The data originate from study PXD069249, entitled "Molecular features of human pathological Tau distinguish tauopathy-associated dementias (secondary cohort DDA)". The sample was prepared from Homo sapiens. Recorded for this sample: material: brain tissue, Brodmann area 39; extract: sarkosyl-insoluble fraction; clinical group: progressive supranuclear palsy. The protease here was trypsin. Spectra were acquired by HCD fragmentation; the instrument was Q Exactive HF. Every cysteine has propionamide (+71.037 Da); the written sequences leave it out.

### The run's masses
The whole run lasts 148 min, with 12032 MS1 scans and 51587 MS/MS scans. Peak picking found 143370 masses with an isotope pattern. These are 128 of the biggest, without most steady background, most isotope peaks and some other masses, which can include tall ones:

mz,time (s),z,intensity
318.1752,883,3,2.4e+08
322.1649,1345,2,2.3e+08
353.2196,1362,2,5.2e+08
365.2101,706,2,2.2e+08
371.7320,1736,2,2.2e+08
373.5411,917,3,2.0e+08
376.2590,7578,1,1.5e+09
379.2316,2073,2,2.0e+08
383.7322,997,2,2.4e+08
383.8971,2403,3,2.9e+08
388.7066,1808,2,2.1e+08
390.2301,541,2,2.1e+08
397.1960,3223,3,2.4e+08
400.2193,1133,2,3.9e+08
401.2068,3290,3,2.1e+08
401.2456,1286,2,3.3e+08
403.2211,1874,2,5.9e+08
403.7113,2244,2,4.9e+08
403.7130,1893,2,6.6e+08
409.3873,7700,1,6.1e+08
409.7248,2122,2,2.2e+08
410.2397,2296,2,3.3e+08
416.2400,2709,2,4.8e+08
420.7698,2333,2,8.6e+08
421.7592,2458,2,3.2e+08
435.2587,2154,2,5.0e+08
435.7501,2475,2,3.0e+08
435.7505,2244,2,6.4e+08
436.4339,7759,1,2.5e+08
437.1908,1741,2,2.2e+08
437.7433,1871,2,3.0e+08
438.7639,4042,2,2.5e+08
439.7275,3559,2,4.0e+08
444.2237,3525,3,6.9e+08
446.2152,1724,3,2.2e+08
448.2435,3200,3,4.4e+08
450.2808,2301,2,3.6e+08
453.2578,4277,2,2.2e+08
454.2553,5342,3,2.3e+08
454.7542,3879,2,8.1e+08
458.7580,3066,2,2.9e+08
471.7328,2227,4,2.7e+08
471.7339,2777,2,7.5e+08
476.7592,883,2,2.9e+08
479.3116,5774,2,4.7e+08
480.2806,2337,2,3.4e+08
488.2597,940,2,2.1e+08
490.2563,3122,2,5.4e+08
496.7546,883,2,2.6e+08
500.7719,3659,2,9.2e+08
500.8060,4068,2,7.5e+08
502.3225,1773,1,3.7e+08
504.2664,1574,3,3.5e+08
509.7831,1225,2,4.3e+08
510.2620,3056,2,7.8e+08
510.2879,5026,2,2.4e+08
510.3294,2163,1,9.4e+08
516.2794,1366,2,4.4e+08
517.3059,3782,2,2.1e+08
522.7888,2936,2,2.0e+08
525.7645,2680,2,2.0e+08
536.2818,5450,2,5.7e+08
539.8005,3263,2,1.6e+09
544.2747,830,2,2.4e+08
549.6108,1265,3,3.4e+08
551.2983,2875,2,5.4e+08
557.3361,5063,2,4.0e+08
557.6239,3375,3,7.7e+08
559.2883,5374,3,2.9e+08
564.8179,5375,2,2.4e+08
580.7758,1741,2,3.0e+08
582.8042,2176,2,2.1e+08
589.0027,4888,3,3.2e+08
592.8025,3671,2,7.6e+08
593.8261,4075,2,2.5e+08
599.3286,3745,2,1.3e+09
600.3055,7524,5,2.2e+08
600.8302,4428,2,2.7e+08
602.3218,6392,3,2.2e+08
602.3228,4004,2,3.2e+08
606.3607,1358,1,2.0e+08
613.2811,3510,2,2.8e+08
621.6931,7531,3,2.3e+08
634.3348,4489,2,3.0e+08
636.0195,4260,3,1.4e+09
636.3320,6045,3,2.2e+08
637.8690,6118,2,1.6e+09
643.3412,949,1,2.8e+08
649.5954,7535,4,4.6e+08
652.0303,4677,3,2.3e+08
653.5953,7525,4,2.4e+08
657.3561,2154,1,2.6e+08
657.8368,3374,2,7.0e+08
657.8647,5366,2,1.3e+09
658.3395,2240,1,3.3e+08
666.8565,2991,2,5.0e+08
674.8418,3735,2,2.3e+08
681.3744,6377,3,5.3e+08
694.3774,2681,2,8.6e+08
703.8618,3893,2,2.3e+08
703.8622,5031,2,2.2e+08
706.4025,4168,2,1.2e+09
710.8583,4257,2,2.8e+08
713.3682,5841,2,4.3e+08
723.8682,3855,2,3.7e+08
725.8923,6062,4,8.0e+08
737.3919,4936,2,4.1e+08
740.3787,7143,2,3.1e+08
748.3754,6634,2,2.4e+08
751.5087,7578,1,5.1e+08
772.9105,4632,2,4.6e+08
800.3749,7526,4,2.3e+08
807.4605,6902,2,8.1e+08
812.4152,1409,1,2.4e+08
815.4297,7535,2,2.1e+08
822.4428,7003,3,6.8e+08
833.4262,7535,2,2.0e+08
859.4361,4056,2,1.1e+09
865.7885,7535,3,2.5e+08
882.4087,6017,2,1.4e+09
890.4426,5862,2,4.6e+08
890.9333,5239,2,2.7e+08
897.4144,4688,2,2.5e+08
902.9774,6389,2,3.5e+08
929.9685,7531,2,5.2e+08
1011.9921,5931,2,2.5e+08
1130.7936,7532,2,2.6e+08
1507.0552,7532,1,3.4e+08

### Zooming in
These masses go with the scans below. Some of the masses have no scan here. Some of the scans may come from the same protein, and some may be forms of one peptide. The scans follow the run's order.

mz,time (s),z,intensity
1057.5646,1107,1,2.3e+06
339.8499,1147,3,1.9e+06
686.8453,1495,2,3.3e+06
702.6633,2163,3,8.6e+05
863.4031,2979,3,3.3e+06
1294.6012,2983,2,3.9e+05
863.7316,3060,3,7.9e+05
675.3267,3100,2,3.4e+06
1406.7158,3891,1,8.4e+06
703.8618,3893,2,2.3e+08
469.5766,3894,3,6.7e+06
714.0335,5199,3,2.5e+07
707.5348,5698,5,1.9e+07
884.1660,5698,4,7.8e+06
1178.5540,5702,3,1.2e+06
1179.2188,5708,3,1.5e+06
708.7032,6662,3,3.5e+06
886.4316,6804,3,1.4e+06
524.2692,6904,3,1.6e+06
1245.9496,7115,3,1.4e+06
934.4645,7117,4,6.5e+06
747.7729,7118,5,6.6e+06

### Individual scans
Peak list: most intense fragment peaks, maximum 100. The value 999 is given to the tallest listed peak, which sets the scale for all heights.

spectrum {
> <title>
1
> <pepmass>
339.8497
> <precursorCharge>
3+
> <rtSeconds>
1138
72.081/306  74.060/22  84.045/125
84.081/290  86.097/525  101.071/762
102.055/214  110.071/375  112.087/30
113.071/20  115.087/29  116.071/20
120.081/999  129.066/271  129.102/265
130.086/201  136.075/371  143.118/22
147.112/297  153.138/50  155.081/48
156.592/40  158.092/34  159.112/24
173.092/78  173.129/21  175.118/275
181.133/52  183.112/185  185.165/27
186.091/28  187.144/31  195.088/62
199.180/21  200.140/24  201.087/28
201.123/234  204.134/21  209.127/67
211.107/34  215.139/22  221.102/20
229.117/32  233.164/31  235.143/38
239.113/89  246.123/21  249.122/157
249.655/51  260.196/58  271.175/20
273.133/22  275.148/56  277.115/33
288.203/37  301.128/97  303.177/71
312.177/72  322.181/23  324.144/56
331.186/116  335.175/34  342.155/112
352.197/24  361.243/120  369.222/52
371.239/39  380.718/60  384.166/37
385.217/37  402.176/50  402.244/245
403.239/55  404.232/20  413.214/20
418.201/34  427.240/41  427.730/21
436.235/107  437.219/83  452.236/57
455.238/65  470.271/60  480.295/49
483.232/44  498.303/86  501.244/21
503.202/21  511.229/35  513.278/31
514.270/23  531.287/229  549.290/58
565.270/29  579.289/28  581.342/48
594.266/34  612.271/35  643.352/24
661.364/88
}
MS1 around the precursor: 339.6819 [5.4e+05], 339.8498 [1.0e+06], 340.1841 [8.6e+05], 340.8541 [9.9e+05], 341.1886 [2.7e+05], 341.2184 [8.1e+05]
Top hit: GAEVYHTLK 0.99
Source protein: Gamma-enolase (ENO2, P09104)
Labelled peaks: 72.081 = immonium V; 74.060 = y(1)^2+; 84.045 = immonium E-H2O; 84.081 = immonium K-NH3; 86.097 = immonium L/I; 101.071 = a(2); 102.055 = immonium E; 110.071 = immonium H; 129.066 = b(2); 129.102 = y(1)-H2O; 130.086 = y(1)-NH3; 136.075 = immonium Y; 147.112 = y(1); 249.655 = y(4)^2+; 260.196 = y(2); 322.181 = y(5)-H2O^2+; 331.186 = y(5)^2+; 352.197 = int(HTL); 361.243 = y(3); 380.718 = y(6)^2+; 384.166 = int(YHT-H2O); 402.176 = int(YHT); 436.235 = y(7)-H2O^2+; 480.295 = y(4)-H2O; 498.303 = y(4); 501.244 = int(VYHT); 643.352 = y(5)-H2O; 661.364 = y(5)

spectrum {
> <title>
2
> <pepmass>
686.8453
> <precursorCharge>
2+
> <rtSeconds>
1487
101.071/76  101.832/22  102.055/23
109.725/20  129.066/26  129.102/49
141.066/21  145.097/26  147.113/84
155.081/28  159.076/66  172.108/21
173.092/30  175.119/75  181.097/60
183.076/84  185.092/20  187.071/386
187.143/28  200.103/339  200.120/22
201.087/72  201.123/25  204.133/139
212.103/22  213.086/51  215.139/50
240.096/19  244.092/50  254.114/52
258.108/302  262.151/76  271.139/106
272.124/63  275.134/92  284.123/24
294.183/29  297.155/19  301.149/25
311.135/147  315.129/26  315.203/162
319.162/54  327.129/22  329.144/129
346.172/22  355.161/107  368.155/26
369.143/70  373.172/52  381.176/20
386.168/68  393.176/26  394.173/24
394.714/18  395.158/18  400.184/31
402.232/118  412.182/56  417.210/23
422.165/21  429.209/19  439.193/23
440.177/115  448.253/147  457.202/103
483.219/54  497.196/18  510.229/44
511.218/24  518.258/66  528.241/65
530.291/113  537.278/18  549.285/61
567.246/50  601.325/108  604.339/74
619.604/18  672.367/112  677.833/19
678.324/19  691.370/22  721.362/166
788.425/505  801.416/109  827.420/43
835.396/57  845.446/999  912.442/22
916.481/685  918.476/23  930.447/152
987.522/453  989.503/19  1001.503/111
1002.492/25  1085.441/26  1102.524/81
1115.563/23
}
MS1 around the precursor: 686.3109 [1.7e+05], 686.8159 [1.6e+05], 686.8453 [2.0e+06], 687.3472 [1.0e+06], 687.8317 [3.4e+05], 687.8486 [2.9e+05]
Top hit: GEAQAAGPSGVSVSR 0.99
Source protein: Kelch repeat and BTB domain-containing protein 11 (KBTBD11, O94819)
Labelled peaks: 101.071 = immonium Q; 102.055 = immonium E; 129.066 = int(AG); 155.081 = int(GP); 159.076 = a(2); 172.108 = int(AQ-CO); 173.092 = int(EA-CO); 175.119 = y(1); 183.076 = int(EA-H2O); 185.092 = int(PS); 187.071 = b(2); 200.103 = int(AQ); 201.087 = int(EA); 240.096 = b(3)-H2O; 258.108 = b(3); 262.151 = y(2); 271.139 = int(AQA); 297.155 = int(AAGP); 311.135 = int(EAQ-H2O); 329.144 = int(EAQ); 368.155 = b(4)-H2O; 369.143 = b(4)-NH3; 386.168 = b(4); 394.714 = y(8)^2+; 400.184 = int(EAQA); 429.209 = a(5); 439.193 = b(5)-H2O; 440.177 = b(5)-NH3; 448.253 = y(4); 457.202 = b(5); 510.229 = b(6)-H2O; 511.218 = b(6)-NH3; 528.241 = b(6); 530.291 = y(5)-NH3; 549.285 = y(12)-H2O^2+; 567.246 = b(7)-H2O; 604.339 = y(6); 677.833 = parent-H2O^2+; 678.324 = parent-NH3^2+; 691.370 = y(7); 788.425 = y(8); 845.446 = y(9); 916.481 = y(10); 987.522 = y(11)
Further peaks fit a co-eluting peptide: GDVTAEEAAGASPAK, charge 2, m/z 687.33; its peaks: 147.113 = y(1); 272.124 = b(3); 315.203 = y(3); 373.172 = b(4); 402.232 = y(4); 601.325 = y(7); 672.367 = y(8); 930.447 = y(10)

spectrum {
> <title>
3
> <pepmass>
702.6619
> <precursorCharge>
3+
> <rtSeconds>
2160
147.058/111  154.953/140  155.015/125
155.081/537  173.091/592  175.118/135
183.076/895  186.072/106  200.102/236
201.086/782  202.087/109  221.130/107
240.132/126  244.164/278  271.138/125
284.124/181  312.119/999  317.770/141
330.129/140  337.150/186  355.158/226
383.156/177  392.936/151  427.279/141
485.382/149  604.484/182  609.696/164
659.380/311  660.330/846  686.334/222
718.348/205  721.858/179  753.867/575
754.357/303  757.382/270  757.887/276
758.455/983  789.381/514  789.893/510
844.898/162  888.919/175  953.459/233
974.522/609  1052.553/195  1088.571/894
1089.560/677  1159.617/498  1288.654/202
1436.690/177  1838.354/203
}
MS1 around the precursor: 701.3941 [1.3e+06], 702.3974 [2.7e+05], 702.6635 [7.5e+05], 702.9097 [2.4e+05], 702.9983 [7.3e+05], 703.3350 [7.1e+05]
Top hit: EAEAQAAM(+15.99)EANSEGSLTRPK 0.99
Source protein: Complexin-1 (CPLX1, O14810)
Labelled peaks: 173.091 = a(2); 183.076 = b(2)-H2O; 200.102 = int(AQ); 201.086 = b(2); 202.087 = b(2) isotope; 244.164 = y(2); 271.138 = int(AQA); 312.119 = b(3)-H2O; 330.129 = b(3); 383.156 = b(4)-H2O; 718.348 = y(13)^2+; 753.867 = y(14)^2+; 757.382 = y(15)-CH4SO^2+; 757.887 = y(15)-CH4SO^2+ isotope; 758.455 = y(7); 789.381 = y(15)^2+; 844.898 = y(16)-NH3^2+; 888.919 = y(17)^2+; 953.459 = y(18)^2+; 974.522 = y(9); 1088.571 = y(10); 1159.617 = y(11); 1288.654 = y(12)

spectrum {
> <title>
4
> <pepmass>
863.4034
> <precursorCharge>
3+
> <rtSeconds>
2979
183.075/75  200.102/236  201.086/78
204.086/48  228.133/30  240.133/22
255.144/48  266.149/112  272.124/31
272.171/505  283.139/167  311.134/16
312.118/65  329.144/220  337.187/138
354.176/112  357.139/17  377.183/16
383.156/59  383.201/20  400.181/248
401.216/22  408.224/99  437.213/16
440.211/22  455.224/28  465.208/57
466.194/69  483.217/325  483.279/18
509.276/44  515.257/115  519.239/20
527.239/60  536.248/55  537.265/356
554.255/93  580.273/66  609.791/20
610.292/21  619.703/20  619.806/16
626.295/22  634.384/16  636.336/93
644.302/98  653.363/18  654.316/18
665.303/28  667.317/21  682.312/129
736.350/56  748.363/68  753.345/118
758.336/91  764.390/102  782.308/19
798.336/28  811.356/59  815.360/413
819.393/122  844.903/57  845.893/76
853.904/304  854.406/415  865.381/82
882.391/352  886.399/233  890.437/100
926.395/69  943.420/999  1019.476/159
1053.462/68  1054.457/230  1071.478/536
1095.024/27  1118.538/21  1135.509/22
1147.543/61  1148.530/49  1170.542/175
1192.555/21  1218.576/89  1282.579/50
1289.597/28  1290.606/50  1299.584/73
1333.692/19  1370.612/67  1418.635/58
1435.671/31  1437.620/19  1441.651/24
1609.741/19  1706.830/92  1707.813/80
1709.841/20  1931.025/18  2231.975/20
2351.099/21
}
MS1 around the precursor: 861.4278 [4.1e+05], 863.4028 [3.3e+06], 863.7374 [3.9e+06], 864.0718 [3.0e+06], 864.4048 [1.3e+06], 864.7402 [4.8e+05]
Top hit: AQEAPGQAEPPAAAEVQGAGNENEPR 0.99
Source protein: Na(+)/H(+) exchange regulatory cofactor NHE-RF1 (NHERF1, O14745)
Labelled peaks: 183.075 = b(2)-NH3; 200.102 = b(2); 201.086 = int(EA); 228.133 = int(VQ); 240.133 = int(PAA); 255.144 = y(2)-NH3; 266.149 = int(PPA); 272.124 = int(AAE); 272.171 = y(2); 283.139 = int(PGQ); 311.134 = b(3)-H2O; 312.118 = b(3)-NH3; 329.144 = b(3); 337.187 = int(PPAA); 354.176 = int(APGQ); 383.156 = b(4)-NH3; 383.201 = y(3)-H2O; 400.181 = b(4); 401.216 = y(3); 408.224 = int(PPAAA); 440.211 = int(PAAAE); 483.217 = int(PGQAE); 515.257 = y(4); 527.239 = y(10)-H2O^2+; 536.248 = y(10)^2+; 537.265 = int(PPAAAE); 554.255 = b(6); 580.273 = int(PGQAEP); 626.295 = y(5)-H2O; 644.302 = y(5); 654.316 = a(7); 682.312 = b(7); 753.345 = b(8); 758.336 = y(6); 798.336 = y(7)-NH3; 815.360 = y(7); 844.903 = y(17)-H2O^2+; 853.904 = y(17)^2+; 854.406 = y(17)^2+ isotope; 865.381 = b(9)-NH3; 882.391 = b(9); 886.399 = y(8); 926.395 = y(9)-NH3; 943.420 = y(9); 1053.462 = y(10)-H2O; 1054.457 = y(10)-NH3; 1071.478 = y(10); 1095.024 = y(22)^2+; 1147.543 = b(12); 1170.542 = y(11); 1218.576 = b(13); 1282.579 = y(12)-NH3; 1289.597 = b(14); 1299.584 = y(12); 1370.612 = y(13); 1418.635 = b(15); 1441.651 = y(14); 1609.741 = y(16); 1706.830 = y(17)

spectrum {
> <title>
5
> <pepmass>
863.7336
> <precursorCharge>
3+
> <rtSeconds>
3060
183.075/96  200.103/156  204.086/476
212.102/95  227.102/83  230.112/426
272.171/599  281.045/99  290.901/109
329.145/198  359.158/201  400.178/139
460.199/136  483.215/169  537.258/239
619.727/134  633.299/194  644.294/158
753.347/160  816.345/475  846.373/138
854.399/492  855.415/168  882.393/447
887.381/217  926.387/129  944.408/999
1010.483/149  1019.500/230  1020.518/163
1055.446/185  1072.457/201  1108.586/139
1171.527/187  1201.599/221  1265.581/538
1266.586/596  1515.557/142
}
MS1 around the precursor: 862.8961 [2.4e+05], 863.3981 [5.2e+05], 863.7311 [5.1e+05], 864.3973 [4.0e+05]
Compared with scan 4, this peptide measures about 0.99 Da heavier. The peaks in common include scan 4's b(2), b(3), b(4), b(8), b(9), y(2) and y(5). Shifted by that mass: scan 4's y(7) to 816.345, y(8) to 887.381, y(9) to 944.408, y(10) to 1072.457, y(11) to 1171.527.
Top hit: AQEAPGQAEPPAAAEVQGAGN(+0.98)ENEPR 0.85; or AQEAPGQAEPPAAAEVQGAGNEN(+0.98)EPR 0.05
Too few site-determining ions to place the modification firmly.
Source protein: Na(+)/H(+) exchange regulatory cofactor NHE-RF1 (NHERF1, O14745)
Labelled peaks, taking the likeliest candidate: 183.075 = b(2)-NH3; 200.103 = b(2); 227.102 = int(EP); 272.171 = y(2); 329.145 = b(3); 400.178 = b(4); 483.215 = int(PGQAE); 644.294 = y(5); 753.347 = b(8); 816.345 = y(7); 854.399 = y(17)^2+; 882.393 = b(9); 887.381 = y(8); 926.387 = y(9)-H2O; 944.408 = y(9); 1055.446 = y(10)-NH3; 1072.457 = y(10); 1171.527 = y(11)

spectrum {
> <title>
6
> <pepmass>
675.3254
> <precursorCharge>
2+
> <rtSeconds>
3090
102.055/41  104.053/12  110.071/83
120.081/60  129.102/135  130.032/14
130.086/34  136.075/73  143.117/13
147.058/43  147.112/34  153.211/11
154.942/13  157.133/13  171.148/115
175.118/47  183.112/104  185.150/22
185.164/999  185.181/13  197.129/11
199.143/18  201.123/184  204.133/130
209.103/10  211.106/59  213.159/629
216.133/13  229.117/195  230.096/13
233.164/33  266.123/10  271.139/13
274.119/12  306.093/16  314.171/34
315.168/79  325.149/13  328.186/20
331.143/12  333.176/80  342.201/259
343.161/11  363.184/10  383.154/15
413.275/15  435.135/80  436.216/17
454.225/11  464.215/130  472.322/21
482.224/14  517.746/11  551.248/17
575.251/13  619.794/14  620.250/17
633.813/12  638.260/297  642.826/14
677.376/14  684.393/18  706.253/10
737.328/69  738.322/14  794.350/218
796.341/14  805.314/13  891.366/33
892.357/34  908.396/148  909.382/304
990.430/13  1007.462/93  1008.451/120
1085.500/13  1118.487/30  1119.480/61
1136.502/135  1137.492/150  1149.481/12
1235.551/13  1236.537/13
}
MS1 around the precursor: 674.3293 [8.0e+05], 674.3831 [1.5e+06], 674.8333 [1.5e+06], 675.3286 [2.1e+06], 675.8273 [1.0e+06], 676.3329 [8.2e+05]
Top hit: IVEVN(+0.98)GVCMEGK 0.98
Source protein: Na(+)/H(+) exchange regulatory cofactor NHE-RF1 (NHERF1, O14745)
Labelled peaks: 102.055 = immonium E; 104.053 = immonium M; 129.102 = y(1)-H2O; 130.086 = y(1)-NH3; 147.112 = y(1); 185.164 = a(2); 201.123 = int(VE-CO); 204.133 = y(2); 211.106 = int(VE-H2O); 213.159 = b(2); 229.117 = int(VE); 274.119 = int(VC); 306.093 = int(CM); 315.168 = y(3)-H2O; 328.186 = int(VEV); 331.143 = int(GVC); 333.176 = y(3); 342.201 = b(3); 435.135 = int(CME); 464.215 = y(4); 620.250 = y(5)-H2O; 638.260 = y(5); 737.328 = y(6); 794.350 = y(7); 891.366 = y(8)-H2O; 892.357 = y(8)-NH3; 909.382 = y(8); 990.430 = y(9)-H2O; 1008.451 = y(9); 1119.480 = y(10)-H2O; 1137.492 = y(10)

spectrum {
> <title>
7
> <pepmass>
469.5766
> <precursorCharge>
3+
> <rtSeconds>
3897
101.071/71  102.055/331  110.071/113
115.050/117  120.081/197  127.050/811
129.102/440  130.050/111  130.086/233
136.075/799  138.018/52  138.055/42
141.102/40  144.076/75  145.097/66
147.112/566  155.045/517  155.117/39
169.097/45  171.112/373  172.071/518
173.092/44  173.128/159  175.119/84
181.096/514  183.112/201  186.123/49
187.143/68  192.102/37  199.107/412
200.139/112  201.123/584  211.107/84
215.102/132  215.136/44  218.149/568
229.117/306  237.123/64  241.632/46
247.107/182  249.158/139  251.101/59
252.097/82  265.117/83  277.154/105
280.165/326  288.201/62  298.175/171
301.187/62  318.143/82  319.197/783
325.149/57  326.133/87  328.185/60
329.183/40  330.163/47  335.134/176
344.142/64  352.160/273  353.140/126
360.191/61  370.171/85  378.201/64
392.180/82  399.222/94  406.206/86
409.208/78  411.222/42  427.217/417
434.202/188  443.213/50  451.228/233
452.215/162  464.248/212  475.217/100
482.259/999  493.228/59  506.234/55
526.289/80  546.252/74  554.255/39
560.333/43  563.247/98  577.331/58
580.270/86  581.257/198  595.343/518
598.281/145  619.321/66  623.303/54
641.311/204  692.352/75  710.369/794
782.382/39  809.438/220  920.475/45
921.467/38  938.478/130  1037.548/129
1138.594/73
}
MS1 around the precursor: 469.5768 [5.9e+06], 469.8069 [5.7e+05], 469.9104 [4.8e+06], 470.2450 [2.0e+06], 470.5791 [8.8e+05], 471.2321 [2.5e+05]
Top hit: GNPTVEVDLYTAK 0.99
Source protein: Gamma-enolase (ENO2, P09104)
Labelled peaks: 102.055 = immonium E; 129.102 = y(1)-H2O; 130.086 = y(1)-NH3; 136.075 = immonium Y; 144.076 = a(2); 145.097 = int(TA-CO); 147.112 = y(1); 155.045 = b(2)-NH3; 171.112 = int(PT-CO); 172.071 = b(2); 173.092 = int(TA); 181.096 = int(PT-H2O); 199.107 = int(PT); 200.139 = y(2)-H2O; 201.123 = y(2)-NH3; 211.107 = int(VE-H2O); 215.102 = int(VD); 218.149 = y(2); 229.117 = int(VE); 237.123 = int(YT-CO); 241.632 = y(4)^2+; 247.107 = int(YT-H2O); 249.158 = int(LY-CO); 252.097 = b(3)-NH3; 265.117 = int(YT); 277.154 = int(LY); 298.175 = y(5)^2+; 301.187 = y(3)-H2O; 319.197 = y(3); 326.133 = int(EVD-H2O); 328.185 = int(VEV); 330.163 = int(TVE); 344.142 = int(EVD); 352.160 = b(4)-H2O; 353.140 = b(4)-NH3; 360.191 = int(LYT-H2O); 370.171 = b(4); 378.201 = int(LYT); 392.180 = int(DLY); 427.217 = int(PTVE); 443.213 = int(VEVD); 451.228 = b(5)-H2O; 452.215 = b(5)-NH3; 464.248 = y(4)-H2O; 482.259 = y(4); 493.228 = int(DLYT); 526.289 = int(PTVEV); 577.331 = y(5)-H2O; 580.270 = b(6)-H2O; 581.257 = b(6)-NH3; 595.343 = y(5); 598.281 = b(6); 641.311 = int(PTVEVD); 692.352 = y(6)-H2O; 710.369 = y(6); 809.438 = y(7); 920.475 = y(8)-H2O; 938.478 = y(8); 1037.548 = y(9); 1138.594 = y(10)

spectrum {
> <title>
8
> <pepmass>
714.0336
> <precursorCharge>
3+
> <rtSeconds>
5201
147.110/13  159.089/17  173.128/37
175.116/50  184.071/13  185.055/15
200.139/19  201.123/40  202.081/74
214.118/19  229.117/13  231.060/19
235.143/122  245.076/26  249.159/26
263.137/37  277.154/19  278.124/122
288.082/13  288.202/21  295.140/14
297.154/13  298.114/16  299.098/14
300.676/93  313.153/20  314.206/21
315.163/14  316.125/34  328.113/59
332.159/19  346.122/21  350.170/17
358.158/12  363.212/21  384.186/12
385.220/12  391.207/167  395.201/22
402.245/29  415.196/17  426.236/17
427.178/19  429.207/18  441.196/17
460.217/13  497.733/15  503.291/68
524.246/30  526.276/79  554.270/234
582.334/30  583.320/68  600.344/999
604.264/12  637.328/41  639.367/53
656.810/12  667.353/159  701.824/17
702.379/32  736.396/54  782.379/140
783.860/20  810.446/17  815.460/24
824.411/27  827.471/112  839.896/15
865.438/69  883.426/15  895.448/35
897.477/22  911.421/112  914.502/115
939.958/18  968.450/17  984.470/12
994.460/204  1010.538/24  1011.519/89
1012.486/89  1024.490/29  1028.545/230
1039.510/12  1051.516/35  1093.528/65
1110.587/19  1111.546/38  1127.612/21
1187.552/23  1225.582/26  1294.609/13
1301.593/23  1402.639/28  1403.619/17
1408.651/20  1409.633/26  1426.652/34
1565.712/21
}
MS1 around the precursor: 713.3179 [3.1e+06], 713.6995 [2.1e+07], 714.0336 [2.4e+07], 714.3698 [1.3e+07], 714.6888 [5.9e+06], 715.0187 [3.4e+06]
Top hit: DLNHICVINEHGKEKYR with an M+1 precursor 0.20; or ISYKDALDRSMVEEGTGLR 0.05
More than one peptide fits the precursor and some of the fragments.
Source protein: Phosphoribosyltransferase domain-containing protein 1 (PRTFDC1, Q9NRG1), if the peptide is right
Labelled peaks, taking the likeliest candidate: 175.116 = y(1); 201.123 = a(2); 229.117 = b(2); 297.154 = b(5)^2+; 315.163 = a(3); 384.186 = b(6)^2+; 637.328 = y(10)^2+; 1028.545 = y(8)-H2O; 1093.528 = b(9)

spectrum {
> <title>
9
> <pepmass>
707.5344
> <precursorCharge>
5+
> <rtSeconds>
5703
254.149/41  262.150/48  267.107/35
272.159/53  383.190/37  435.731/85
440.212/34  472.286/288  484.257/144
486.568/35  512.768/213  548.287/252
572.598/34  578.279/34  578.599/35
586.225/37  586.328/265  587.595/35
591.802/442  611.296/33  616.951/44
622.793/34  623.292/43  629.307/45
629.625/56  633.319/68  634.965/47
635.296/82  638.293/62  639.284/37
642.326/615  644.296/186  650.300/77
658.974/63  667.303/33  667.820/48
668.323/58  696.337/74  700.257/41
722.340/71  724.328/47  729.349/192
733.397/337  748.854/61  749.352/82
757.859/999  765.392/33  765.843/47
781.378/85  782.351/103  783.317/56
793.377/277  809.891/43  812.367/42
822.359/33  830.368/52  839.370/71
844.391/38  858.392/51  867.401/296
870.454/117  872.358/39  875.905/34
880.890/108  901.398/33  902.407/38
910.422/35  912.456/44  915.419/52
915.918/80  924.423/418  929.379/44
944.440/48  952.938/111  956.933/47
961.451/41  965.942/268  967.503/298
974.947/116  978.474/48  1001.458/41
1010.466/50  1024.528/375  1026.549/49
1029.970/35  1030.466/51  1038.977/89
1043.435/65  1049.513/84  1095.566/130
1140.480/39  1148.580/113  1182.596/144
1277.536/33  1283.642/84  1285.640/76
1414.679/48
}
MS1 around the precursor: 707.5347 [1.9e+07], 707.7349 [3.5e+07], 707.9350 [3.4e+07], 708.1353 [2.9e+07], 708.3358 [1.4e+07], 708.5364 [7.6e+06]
Top hit: GLTEGLHGFHVHEFGDNTAGCTSAGPHFNPLSR 0.99
Source protein: Superoxide dismutase [Cu-Zn] (SOD1, P00441)
Labelled peaks: 254.149 = b(3)-H2O; 262.150 = y(2); 267.107 = int(HE); 272.159 = b(3); 383.190 = b(4)-H2O; 435.731 = y(7)^2+; 440.212 = b(5)-H2O; 472.286 = y(4); 484.257 = y(8)^2+; 486.568 = y(13)^3+; 512.768 = y(9)^2+; 548.287 = y(10)^2+; 578.599 = b(16)^3+; 586.328 = y(5); 591.802 = y(11)^2+; 633.319 = y(12)-H2O^2+; 642.326 = y(12)^2+; 650.300 = b(18)^3+; 729.349 = y(13)^2+; 733.397 = y(6); 748.854 = y(14)-H2O^2+; 749.352 = y(14)-NH3^2+; 757.859 = y(14)^2+; 765.392 = b(8); 781.378 = b(14)^2+; 793.377 = y(15)^2+; 809.891 = b(15)^2+; 858.392 = b(16)-H2O^2+; 867.401 = b(16)^2+; 870.454 = y(7); 912.456 = b(9); 915.419 = b(17)-H2O^2+; 915.918 = b(17)-NH3^2+; 924.423 = b(17)^2+; 965.942 = b(18)-H2O^2+; 967.503 = y(8); 974.947 = b(18)^2+; 1001.458 = b(19)-H2O^2+; 1010.466 = b(19)^2+; 1024.528 = y(9); 1029.970 = b(20)-H2O^2+; 1030.466 = b(20)-NH3^2+; 1038.977 = b(20)^2+; 1049.513 = b(10); 1095.566 = y(10); 1148.580 = b(11); 1182.596 = y(11); 1283.642 = y(12); 1285.640 = b(12); 1414.679 = b(13)

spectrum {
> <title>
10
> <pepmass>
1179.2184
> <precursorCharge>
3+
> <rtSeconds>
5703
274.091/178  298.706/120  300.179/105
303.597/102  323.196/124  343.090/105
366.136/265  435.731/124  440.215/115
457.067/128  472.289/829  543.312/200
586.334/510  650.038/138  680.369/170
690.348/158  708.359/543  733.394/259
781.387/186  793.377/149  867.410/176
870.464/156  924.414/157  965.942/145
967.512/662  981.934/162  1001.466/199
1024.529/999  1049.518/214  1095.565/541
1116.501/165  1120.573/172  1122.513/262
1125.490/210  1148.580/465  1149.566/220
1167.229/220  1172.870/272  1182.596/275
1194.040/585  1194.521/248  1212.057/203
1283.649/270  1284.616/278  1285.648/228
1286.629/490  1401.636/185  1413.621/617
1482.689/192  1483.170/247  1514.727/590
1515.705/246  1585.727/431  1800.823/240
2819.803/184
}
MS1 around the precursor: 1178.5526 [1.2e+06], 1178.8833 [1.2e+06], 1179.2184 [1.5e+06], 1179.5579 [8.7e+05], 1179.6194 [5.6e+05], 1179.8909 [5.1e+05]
Top hit: GLTEGLHGFHVHEFGDNTAGCTSAGPHFNPLSR with an M+2 precursor 0.95
Source protein: Superoxide dismutase [Cu-Zn] (SOD1, P00441)
Labelled peaks: 435.731 = y(7)^2+; 440.215 = b(5)-H2O; 472.289 = y(4); 586.334 = y(5); 680.369 = a(7); 690.348 = b(7)-H2O; 708.359 = b(7); 733.394 = y(6); 781.387 = b(14)^2+; 793.377 = y(15)^2+; 867.410 = b(16)^2+; 870.464 = y(7); 924.414 = b(17)^2+; 965.942 = b(18)-H2O^2+; 967.512 = y(8); 1001.466 = b(19)-H2O^2+; 1024.529 = y(9); 1049.518 = b(10); 1095.565 = y(10); 1116.501 = y(21)-NH3^2+; 1148.580 = b(11); 1172.870 = parent-NH3^3+; 1182.596 = y(11); 1283.649 = y(12); 1285.648 = b(12); 1413.621 = y(26)^2+; 1514.727 = y(14); 1585.727 = y(15); 1800.823 = y(17)

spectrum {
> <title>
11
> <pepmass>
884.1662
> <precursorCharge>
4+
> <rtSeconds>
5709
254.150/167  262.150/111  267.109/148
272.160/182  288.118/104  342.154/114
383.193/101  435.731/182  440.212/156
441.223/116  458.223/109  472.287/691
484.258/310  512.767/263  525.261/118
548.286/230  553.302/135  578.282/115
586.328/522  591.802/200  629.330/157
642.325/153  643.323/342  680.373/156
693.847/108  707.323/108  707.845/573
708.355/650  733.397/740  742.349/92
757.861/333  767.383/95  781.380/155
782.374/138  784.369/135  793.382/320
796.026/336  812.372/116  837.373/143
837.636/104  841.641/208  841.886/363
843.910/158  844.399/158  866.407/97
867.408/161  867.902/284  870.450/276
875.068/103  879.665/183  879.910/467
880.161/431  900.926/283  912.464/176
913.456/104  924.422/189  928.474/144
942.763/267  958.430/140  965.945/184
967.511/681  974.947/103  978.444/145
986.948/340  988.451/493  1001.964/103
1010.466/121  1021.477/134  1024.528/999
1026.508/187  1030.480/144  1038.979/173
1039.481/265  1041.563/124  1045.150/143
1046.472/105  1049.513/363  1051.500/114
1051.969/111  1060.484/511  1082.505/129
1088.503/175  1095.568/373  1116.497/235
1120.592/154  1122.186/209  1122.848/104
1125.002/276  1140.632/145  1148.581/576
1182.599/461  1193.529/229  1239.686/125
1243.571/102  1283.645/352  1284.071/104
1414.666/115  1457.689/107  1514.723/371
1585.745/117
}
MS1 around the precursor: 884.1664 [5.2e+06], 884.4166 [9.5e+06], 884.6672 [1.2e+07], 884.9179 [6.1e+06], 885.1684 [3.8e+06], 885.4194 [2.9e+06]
The same neutral mass as scan 9, in a different charge state and at about the same time. The peaks in common include scan 9's y(10), y(10)^2+, y(11), y(11)^2+, y(12), y(12)^2+, y(14)^2+ and y(15)^2+.
Top hit: GLTEGLHGFHVHEFGDNTAGCTSAGPHFNPLSR 0.99
Source protein: Superoxide dismutase [Cu-Zn] (SOD1, P00441)
Labelled peaks: 254.150 = b(3)-H2O; 262.150 = y(2); 267.109 = int(HE); 272.160 = b(3); 288.118 = int(TEG); 342.154 = int(HGF); 383.193 = b(8)^2+; 435.731 = y(7)^2+; 440.212 = b(5)-H2O; 441.223 = int(GFHV); 458.223 = b(5); 472.287 = y(4); 484.258 = y(8)^2+; 512.767 = y(9)^2+; 525.261 = b(10)^2+; 548.286 = y(10)^2+; 553.302 = b(6)-H2O; 586.328 = y(5); 591.802 = y(11)^2+; 642.325 = y(12)^2+; 643.323 = b(12)^2+; 707.323 = y(20)^3+; 707.845 = b(13)^2+; 733.397 = y(6); 757.861 = y(14)^2+; 781.380 = b(14)^2+; 784.369 = y(15)-H2O^2+; 793.382 = y(15)^2+; 796.026 = y(22)^3+; 837.373 = b(24)^3+; 841.641 = y(31)^4+; 841.886 = y(31)^4+ isotope; 843.910 = y(16)^2+; 867.408 = b(16)^2+; 870.450 = y(7); 879.665 = parent-H2O^4+; 879.910 = parent-NH3^4+; 880.161 = parent-NH3^4+ isotope; 900.926 = y(17)^2+; 912.464 = b(9); 924.422 = b(17)^2+; 942.763 = y(26)^3+; 958.430 = y(18)^2+; 965.945 = b(18)-H2O^2+; 967.511 = y(8); 974.947 = b(18)^2+; 978.444 = y(19)-NH3^2+; 986.948 = y(19)^2+; 988.451 = y(27)^3+; 1001.964 = b(19)-NH3^2+; 1010.466 = b(19)^2+; 1024.528 = y(9); 1038.979 = b(20)^2+; 1039.481 = b(20)^2+ isotope; 1045.150 = y(29)^3+; 1049.513 = b(10); 1051.969 = y(20)-NH3^2+; 1060.484 = y(20)^2+; 1095.568 = y(10); 1116.497 = y(21)-NH3^2+; 1120.592 = a(11); 1125.002 = y(21)^2+; 1148.581 = b(11); 1182.599 = y(11); 1193.529 = y(22)^2+; 1283.645 = y(12); 1284.071 = b(25)^2+; 1457.689 = y(13); 1514.723 = y(14); 1585.745 = y(15)

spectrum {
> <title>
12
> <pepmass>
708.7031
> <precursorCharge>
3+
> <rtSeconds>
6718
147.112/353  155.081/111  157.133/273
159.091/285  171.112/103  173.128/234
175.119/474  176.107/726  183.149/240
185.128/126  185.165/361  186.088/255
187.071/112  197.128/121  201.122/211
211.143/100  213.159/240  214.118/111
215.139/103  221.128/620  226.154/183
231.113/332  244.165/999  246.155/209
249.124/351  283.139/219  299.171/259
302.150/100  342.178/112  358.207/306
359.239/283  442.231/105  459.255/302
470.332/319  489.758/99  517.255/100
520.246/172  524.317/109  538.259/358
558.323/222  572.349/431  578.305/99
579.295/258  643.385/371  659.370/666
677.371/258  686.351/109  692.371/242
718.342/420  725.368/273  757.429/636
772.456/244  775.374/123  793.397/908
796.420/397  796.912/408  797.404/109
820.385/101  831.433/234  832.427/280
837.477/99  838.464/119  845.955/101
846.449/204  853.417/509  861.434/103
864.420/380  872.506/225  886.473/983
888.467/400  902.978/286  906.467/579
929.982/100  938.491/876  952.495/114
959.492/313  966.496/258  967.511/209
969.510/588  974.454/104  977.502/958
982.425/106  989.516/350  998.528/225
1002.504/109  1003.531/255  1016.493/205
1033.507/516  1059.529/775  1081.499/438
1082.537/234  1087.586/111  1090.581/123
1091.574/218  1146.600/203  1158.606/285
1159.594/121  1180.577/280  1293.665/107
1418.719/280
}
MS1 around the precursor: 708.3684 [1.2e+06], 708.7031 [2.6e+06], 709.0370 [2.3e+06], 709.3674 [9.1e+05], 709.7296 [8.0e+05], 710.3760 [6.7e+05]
Top hit: no reliable match

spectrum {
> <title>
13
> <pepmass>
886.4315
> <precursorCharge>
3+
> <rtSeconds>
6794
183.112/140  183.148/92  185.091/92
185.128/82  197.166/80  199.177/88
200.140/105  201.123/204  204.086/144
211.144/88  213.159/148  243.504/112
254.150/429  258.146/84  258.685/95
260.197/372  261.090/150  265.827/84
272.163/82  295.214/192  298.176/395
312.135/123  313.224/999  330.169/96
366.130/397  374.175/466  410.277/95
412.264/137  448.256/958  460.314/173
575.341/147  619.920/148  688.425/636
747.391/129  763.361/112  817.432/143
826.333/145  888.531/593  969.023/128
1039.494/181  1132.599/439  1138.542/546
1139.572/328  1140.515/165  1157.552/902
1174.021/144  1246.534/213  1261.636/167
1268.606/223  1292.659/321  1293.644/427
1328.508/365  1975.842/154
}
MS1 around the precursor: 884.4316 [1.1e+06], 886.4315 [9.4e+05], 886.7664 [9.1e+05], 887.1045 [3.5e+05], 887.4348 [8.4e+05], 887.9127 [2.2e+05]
Top hit: KAIPPGCGDEVEEEDESILDTVIK 0.99
Source protein: Complexin-1 (CPLX1, O14810)
Labelled peaks: 183.112 = b(2)-NH3; 200.140 = b(2); 260.197 = y(2); 295.214 = b(3)-H2O; 313.224 = b(3); 330.169 = int(ESI); 410.277 = b(4); 460.314 = y(4); 575.341 = y(5); 688.425 = y(6); 888.531 = y(8); 1039.494 = b(10); 1132.599 = y(10)

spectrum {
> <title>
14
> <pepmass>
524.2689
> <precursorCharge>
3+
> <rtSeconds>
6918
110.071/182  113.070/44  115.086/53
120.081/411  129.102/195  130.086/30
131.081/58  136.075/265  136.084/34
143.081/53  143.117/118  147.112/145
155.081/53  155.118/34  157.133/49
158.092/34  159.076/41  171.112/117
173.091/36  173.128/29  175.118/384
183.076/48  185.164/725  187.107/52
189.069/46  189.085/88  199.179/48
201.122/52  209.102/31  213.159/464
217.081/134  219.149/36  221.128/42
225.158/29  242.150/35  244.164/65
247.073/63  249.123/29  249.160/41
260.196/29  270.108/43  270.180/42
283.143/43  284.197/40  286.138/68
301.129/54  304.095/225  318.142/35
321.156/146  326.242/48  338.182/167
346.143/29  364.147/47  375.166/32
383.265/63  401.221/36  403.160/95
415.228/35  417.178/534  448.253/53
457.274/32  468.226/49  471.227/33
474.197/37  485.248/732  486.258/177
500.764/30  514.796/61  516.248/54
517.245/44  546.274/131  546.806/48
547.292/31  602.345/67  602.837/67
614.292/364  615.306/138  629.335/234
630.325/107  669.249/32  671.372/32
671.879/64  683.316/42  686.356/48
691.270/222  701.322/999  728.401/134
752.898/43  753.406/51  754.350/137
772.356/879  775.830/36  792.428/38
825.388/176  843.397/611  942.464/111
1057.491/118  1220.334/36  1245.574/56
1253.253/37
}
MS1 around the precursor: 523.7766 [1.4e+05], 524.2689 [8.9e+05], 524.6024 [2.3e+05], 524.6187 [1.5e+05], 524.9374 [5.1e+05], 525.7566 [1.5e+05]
Top hit: IVIGMDVAASEFYR 0.99
Source protein: Gamma-enolase (ENO2, P09104)
Labelled peaks: 115.086 = int(AA-CO); 120.081 = immonium F; 131.081 = int(AS-CO); 136.075 = immonium Y; 143.081 = int(AA); 143.117 = int(IG-CO); 158.092 = y(1)-NH3; 159.076 = int(AS); 171.112 = int(IG); 175.118 = y(1); 185.164 = a(2); 189.069 = int(GM); 189.085 = int(SE-CO); 213.159 = b(2); 217.081 = int(SE); 242.150 = int(VAA); 247.073 = int(MD); 270.180 = int(VIG); 286.138 = int(DVA); 304.095 = int(GMD); 321.156 = y(2)-NH3; 326.242 = b(3); 338.182 = y(2); 346.143 = int(MDV); 364.147 = int(SEF); 383.265 = b(4); 401.221 = int(VIGM); 417.178 = int(IGMD); 468.226 = y(3)-NH3; 485.248 = y(3); 614.292 = y(4); 629.335 = b(6); 683.316 = y(5)-H2O; 701.322 = y(5); 728.401 = b(7); 754.350 = y(6)-H2O; 772.356 = y(6); 825.388 = y(7)-H2O; 843.397 = y(7); 942.464 = y(8); 1057.491 = y(9)

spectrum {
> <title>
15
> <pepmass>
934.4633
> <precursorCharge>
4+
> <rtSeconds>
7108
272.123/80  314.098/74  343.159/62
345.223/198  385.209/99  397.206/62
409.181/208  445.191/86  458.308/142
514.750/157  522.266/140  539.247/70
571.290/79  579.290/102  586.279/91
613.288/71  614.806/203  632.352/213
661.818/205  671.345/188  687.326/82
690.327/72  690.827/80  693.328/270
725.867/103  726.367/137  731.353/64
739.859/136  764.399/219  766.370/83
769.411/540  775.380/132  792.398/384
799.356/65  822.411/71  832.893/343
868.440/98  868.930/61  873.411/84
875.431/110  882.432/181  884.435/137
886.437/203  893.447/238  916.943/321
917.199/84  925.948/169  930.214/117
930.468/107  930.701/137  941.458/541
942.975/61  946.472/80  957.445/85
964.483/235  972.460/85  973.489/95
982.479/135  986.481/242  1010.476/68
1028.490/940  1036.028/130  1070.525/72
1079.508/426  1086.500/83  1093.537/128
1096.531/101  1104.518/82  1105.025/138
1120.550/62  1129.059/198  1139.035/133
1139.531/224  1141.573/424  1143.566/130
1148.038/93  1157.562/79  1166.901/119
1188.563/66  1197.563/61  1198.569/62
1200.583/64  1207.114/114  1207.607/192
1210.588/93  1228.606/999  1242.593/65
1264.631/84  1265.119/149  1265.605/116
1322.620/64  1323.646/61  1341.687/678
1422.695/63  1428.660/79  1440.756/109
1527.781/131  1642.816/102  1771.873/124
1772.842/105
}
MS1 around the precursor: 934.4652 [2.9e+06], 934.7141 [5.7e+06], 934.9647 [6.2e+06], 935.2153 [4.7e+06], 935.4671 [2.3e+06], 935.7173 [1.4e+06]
Top hit: HVGDLGNVTADKDGVADVSIEDSVISLSGDHCIIGR 0.99
Source protein: Superoxide dismutase [Cu-Zn] (SOD1, P00441)
Labelled peaks: 272.123 = int(VGD); 343.159 = int(GDLG); 345.223 = y(3); 385.209 = y(6)^2+; 409.181 = b(4); 445.191 = int(SIED); 458.308 = y(4); 514.750 = y(9)^2+; 522.266 = b(5); 571.290 = y(10)^2+; 579.290 = b(6); 614.806 = y(11)^2+; 632.352 = y(5); 661.818 = b(13)^2+; 671.345 = y(12)^2+; 690.327 = b(14)^2+; 690.827 = b(14)^2+ isotope; 693.328 = b(7); 731.353 = b(15)-NH3^2+; 739.859 = b(15)^2+; 764.399 = y(14)^2+; 766.370 = b(16)-H2O^2+; 769.411 = y(6); 775.380 = b(16)^2+; 792.398 = b(8); 832.893 = b(17)^2+; 873.411 = b(18)-H2O^2+; 875.431 = b(9)-H2O; 882.432 = b(18)^2+; 884.435 = y(7); 886.437 = y(16)^2+; 893.447 = b(9); 916.943 = b(19)-H2O^2+; 925.948 = b(19)^2+; 930.214 = parent-NH3^4+; 930.468 = parent-NH3^4+ isotope; 941.458 = y(8); 942.975 = y(17)^2+; 946.472 = b(10)-H2O; 964.483 = b(10); 973.489 = b(20)-H2O^2+; 982.479 = b(20)^2+; 986.481 = y(18)^2+; 1010.476 = y(9)-H2O; 1028.490 = y(9); 1036.028 = y(19)^2+; 1079.508 = b(11); 1093.537 = y(20)^2+; 1104.518 = b(22)^2+; 1105.025 = b(22)^2+ isotope; 1120.550 = y(21)-NH3^2+; 1129.059 = y(21)^2+; 1139.035 = b(23)-H2O^2+; 1139.531 = b(23)-NH3^2+; 1141.573 = y(10); 1148.038 = b(23)^2+; 1166.901 = y(34)^3+; 1188.563 = b(24)-H2O^2+; 1197.563 = b(24)^2+; 1207.114 = y(23)^2+; 1207.607 = b(12); 1210.588 = y(11)-H2O; 1228.606 = y(11); 1322.620 = b(13); 1341.687 = y(12); 1440.756 = y(13); 1527.781 = y(14); 1642.816 = y(15); 1771.873 = y(16)

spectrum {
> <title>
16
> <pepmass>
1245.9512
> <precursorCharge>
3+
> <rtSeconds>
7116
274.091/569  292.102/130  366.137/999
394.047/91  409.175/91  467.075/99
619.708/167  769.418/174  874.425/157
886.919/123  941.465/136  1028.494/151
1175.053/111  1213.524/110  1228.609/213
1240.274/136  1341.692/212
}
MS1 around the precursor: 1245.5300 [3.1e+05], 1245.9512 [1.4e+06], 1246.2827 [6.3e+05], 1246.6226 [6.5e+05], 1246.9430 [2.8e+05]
Top hit: HVGDLGNVTADKDGVADVSIEDSVISLSGDHCIIGR with an M+1 precursor 0.60
Source protein: Superoxide dismutase [Cu-Zn] (SOD1, P00441), if the peptide is right
Labelled peaks: 769.418 = y(6); 941.465 = y(8); 1028.494 = y(9); 1228.609 = y(11); 1341.692 = y(12)

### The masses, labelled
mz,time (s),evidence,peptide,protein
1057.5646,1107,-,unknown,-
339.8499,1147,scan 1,GAEVYHTLK,ENO2
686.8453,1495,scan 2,GEAQAAGPSGVSVSR,KBTBD11
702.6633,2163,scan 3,EAEAQAAM(+15.99)EANSEGSLTRPK,CPLX1
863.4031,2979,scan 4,AQEAPGQAEPPAAAEVQGAGNENEPR,NHERF1
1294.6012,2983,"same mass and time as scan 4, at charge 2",AQEAPGQAEPPAAAEVQGAGNENEPR,NHERF1
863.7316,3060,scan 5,AQEAPGQAEPPAAAEVQGAGN(+0.98)ENEPR (site uncertain),NHERF1
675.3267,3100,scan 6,IVEVN(+0.98)GVCMEGK,NHERF1
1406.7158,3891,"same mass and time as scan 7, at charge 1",GNPTVEVDLYTAK,ENO2
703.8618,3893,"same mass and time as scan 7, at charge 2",GNPTVEVDLYTAK,ENO2
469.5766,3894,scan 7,GNPTVEVDLYTAK,ENO2
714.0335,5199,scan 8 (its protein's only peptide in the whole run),DLNHICVINEHGKEKYR with an M+1 precursor (only a guess),"PRTFDC1, if the peptide is right (rests on one peptide)"
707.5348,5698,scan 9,GLTEGLHGFHVHEFGDNTAGCTSAGPHFNPLSR,SOD1
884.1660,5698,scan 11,GLTEGLHGFHVHEFGDNTAGCTSAGPHFNPLSR,SOD1
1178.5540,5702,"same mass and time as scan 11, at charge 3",GLTEGLHGFHVHEFGDNTAGCTSAGPHFNPLSR,SOD1
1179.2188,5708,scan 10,GLTEGLHGFHVHEFGDNTAGCTSAGPHFNPLSR with an M+2 precursor,SOD1
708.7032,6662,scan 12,unknown,-
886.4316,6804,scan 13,KAIPPGCGDEVEEEDESILDTVIK,CPLX1
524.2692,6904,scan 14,IVIGMDVAASEFYR,ENO2
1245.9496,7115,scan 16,HVGDLGNVTADKDGVADVSIEDSVISLSGDHCIIGR with an M+1 precursor (uncertain),"SOD1, if the peptide is right"
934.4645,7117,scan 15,HVGDLGNVTADKDGVADVSIEDSVISLSGDHCIIGR,SOD1
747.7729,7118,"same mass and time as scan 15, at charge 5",HVGDLGNVTADKDGVADVSIEDSVISLSGDHCIIGR,SOD1

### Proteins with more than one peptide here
- Scans 1, 7 and 14: 3 peptides of Gamma-enolase (ENO2, P09104). These scans cover residues 16-28, 185-193 and 240-253 of its 434 residues.
- Scans 3 and 13: 2 peptides of Complexin-1 (CPLX1, O14810). These scans cover residues 79-122 of its 134 residues.
- Scans 4, 5 and 6: 2 peptides of Na(+)/H(+) exchange regulatory cofactor NHE-RF1 (NHERF1, O14745). These scans cover residues 113-138 and 199-210 of its 358 residues.
- Scans 9, 10, 11 and 15: 2 peptides of Superoxide dismutase [Cu-Zn] (SOD1, P00441). These scans cover residues 38-70 and 81-116 of its 154 residues. Scan 16 may belong here too.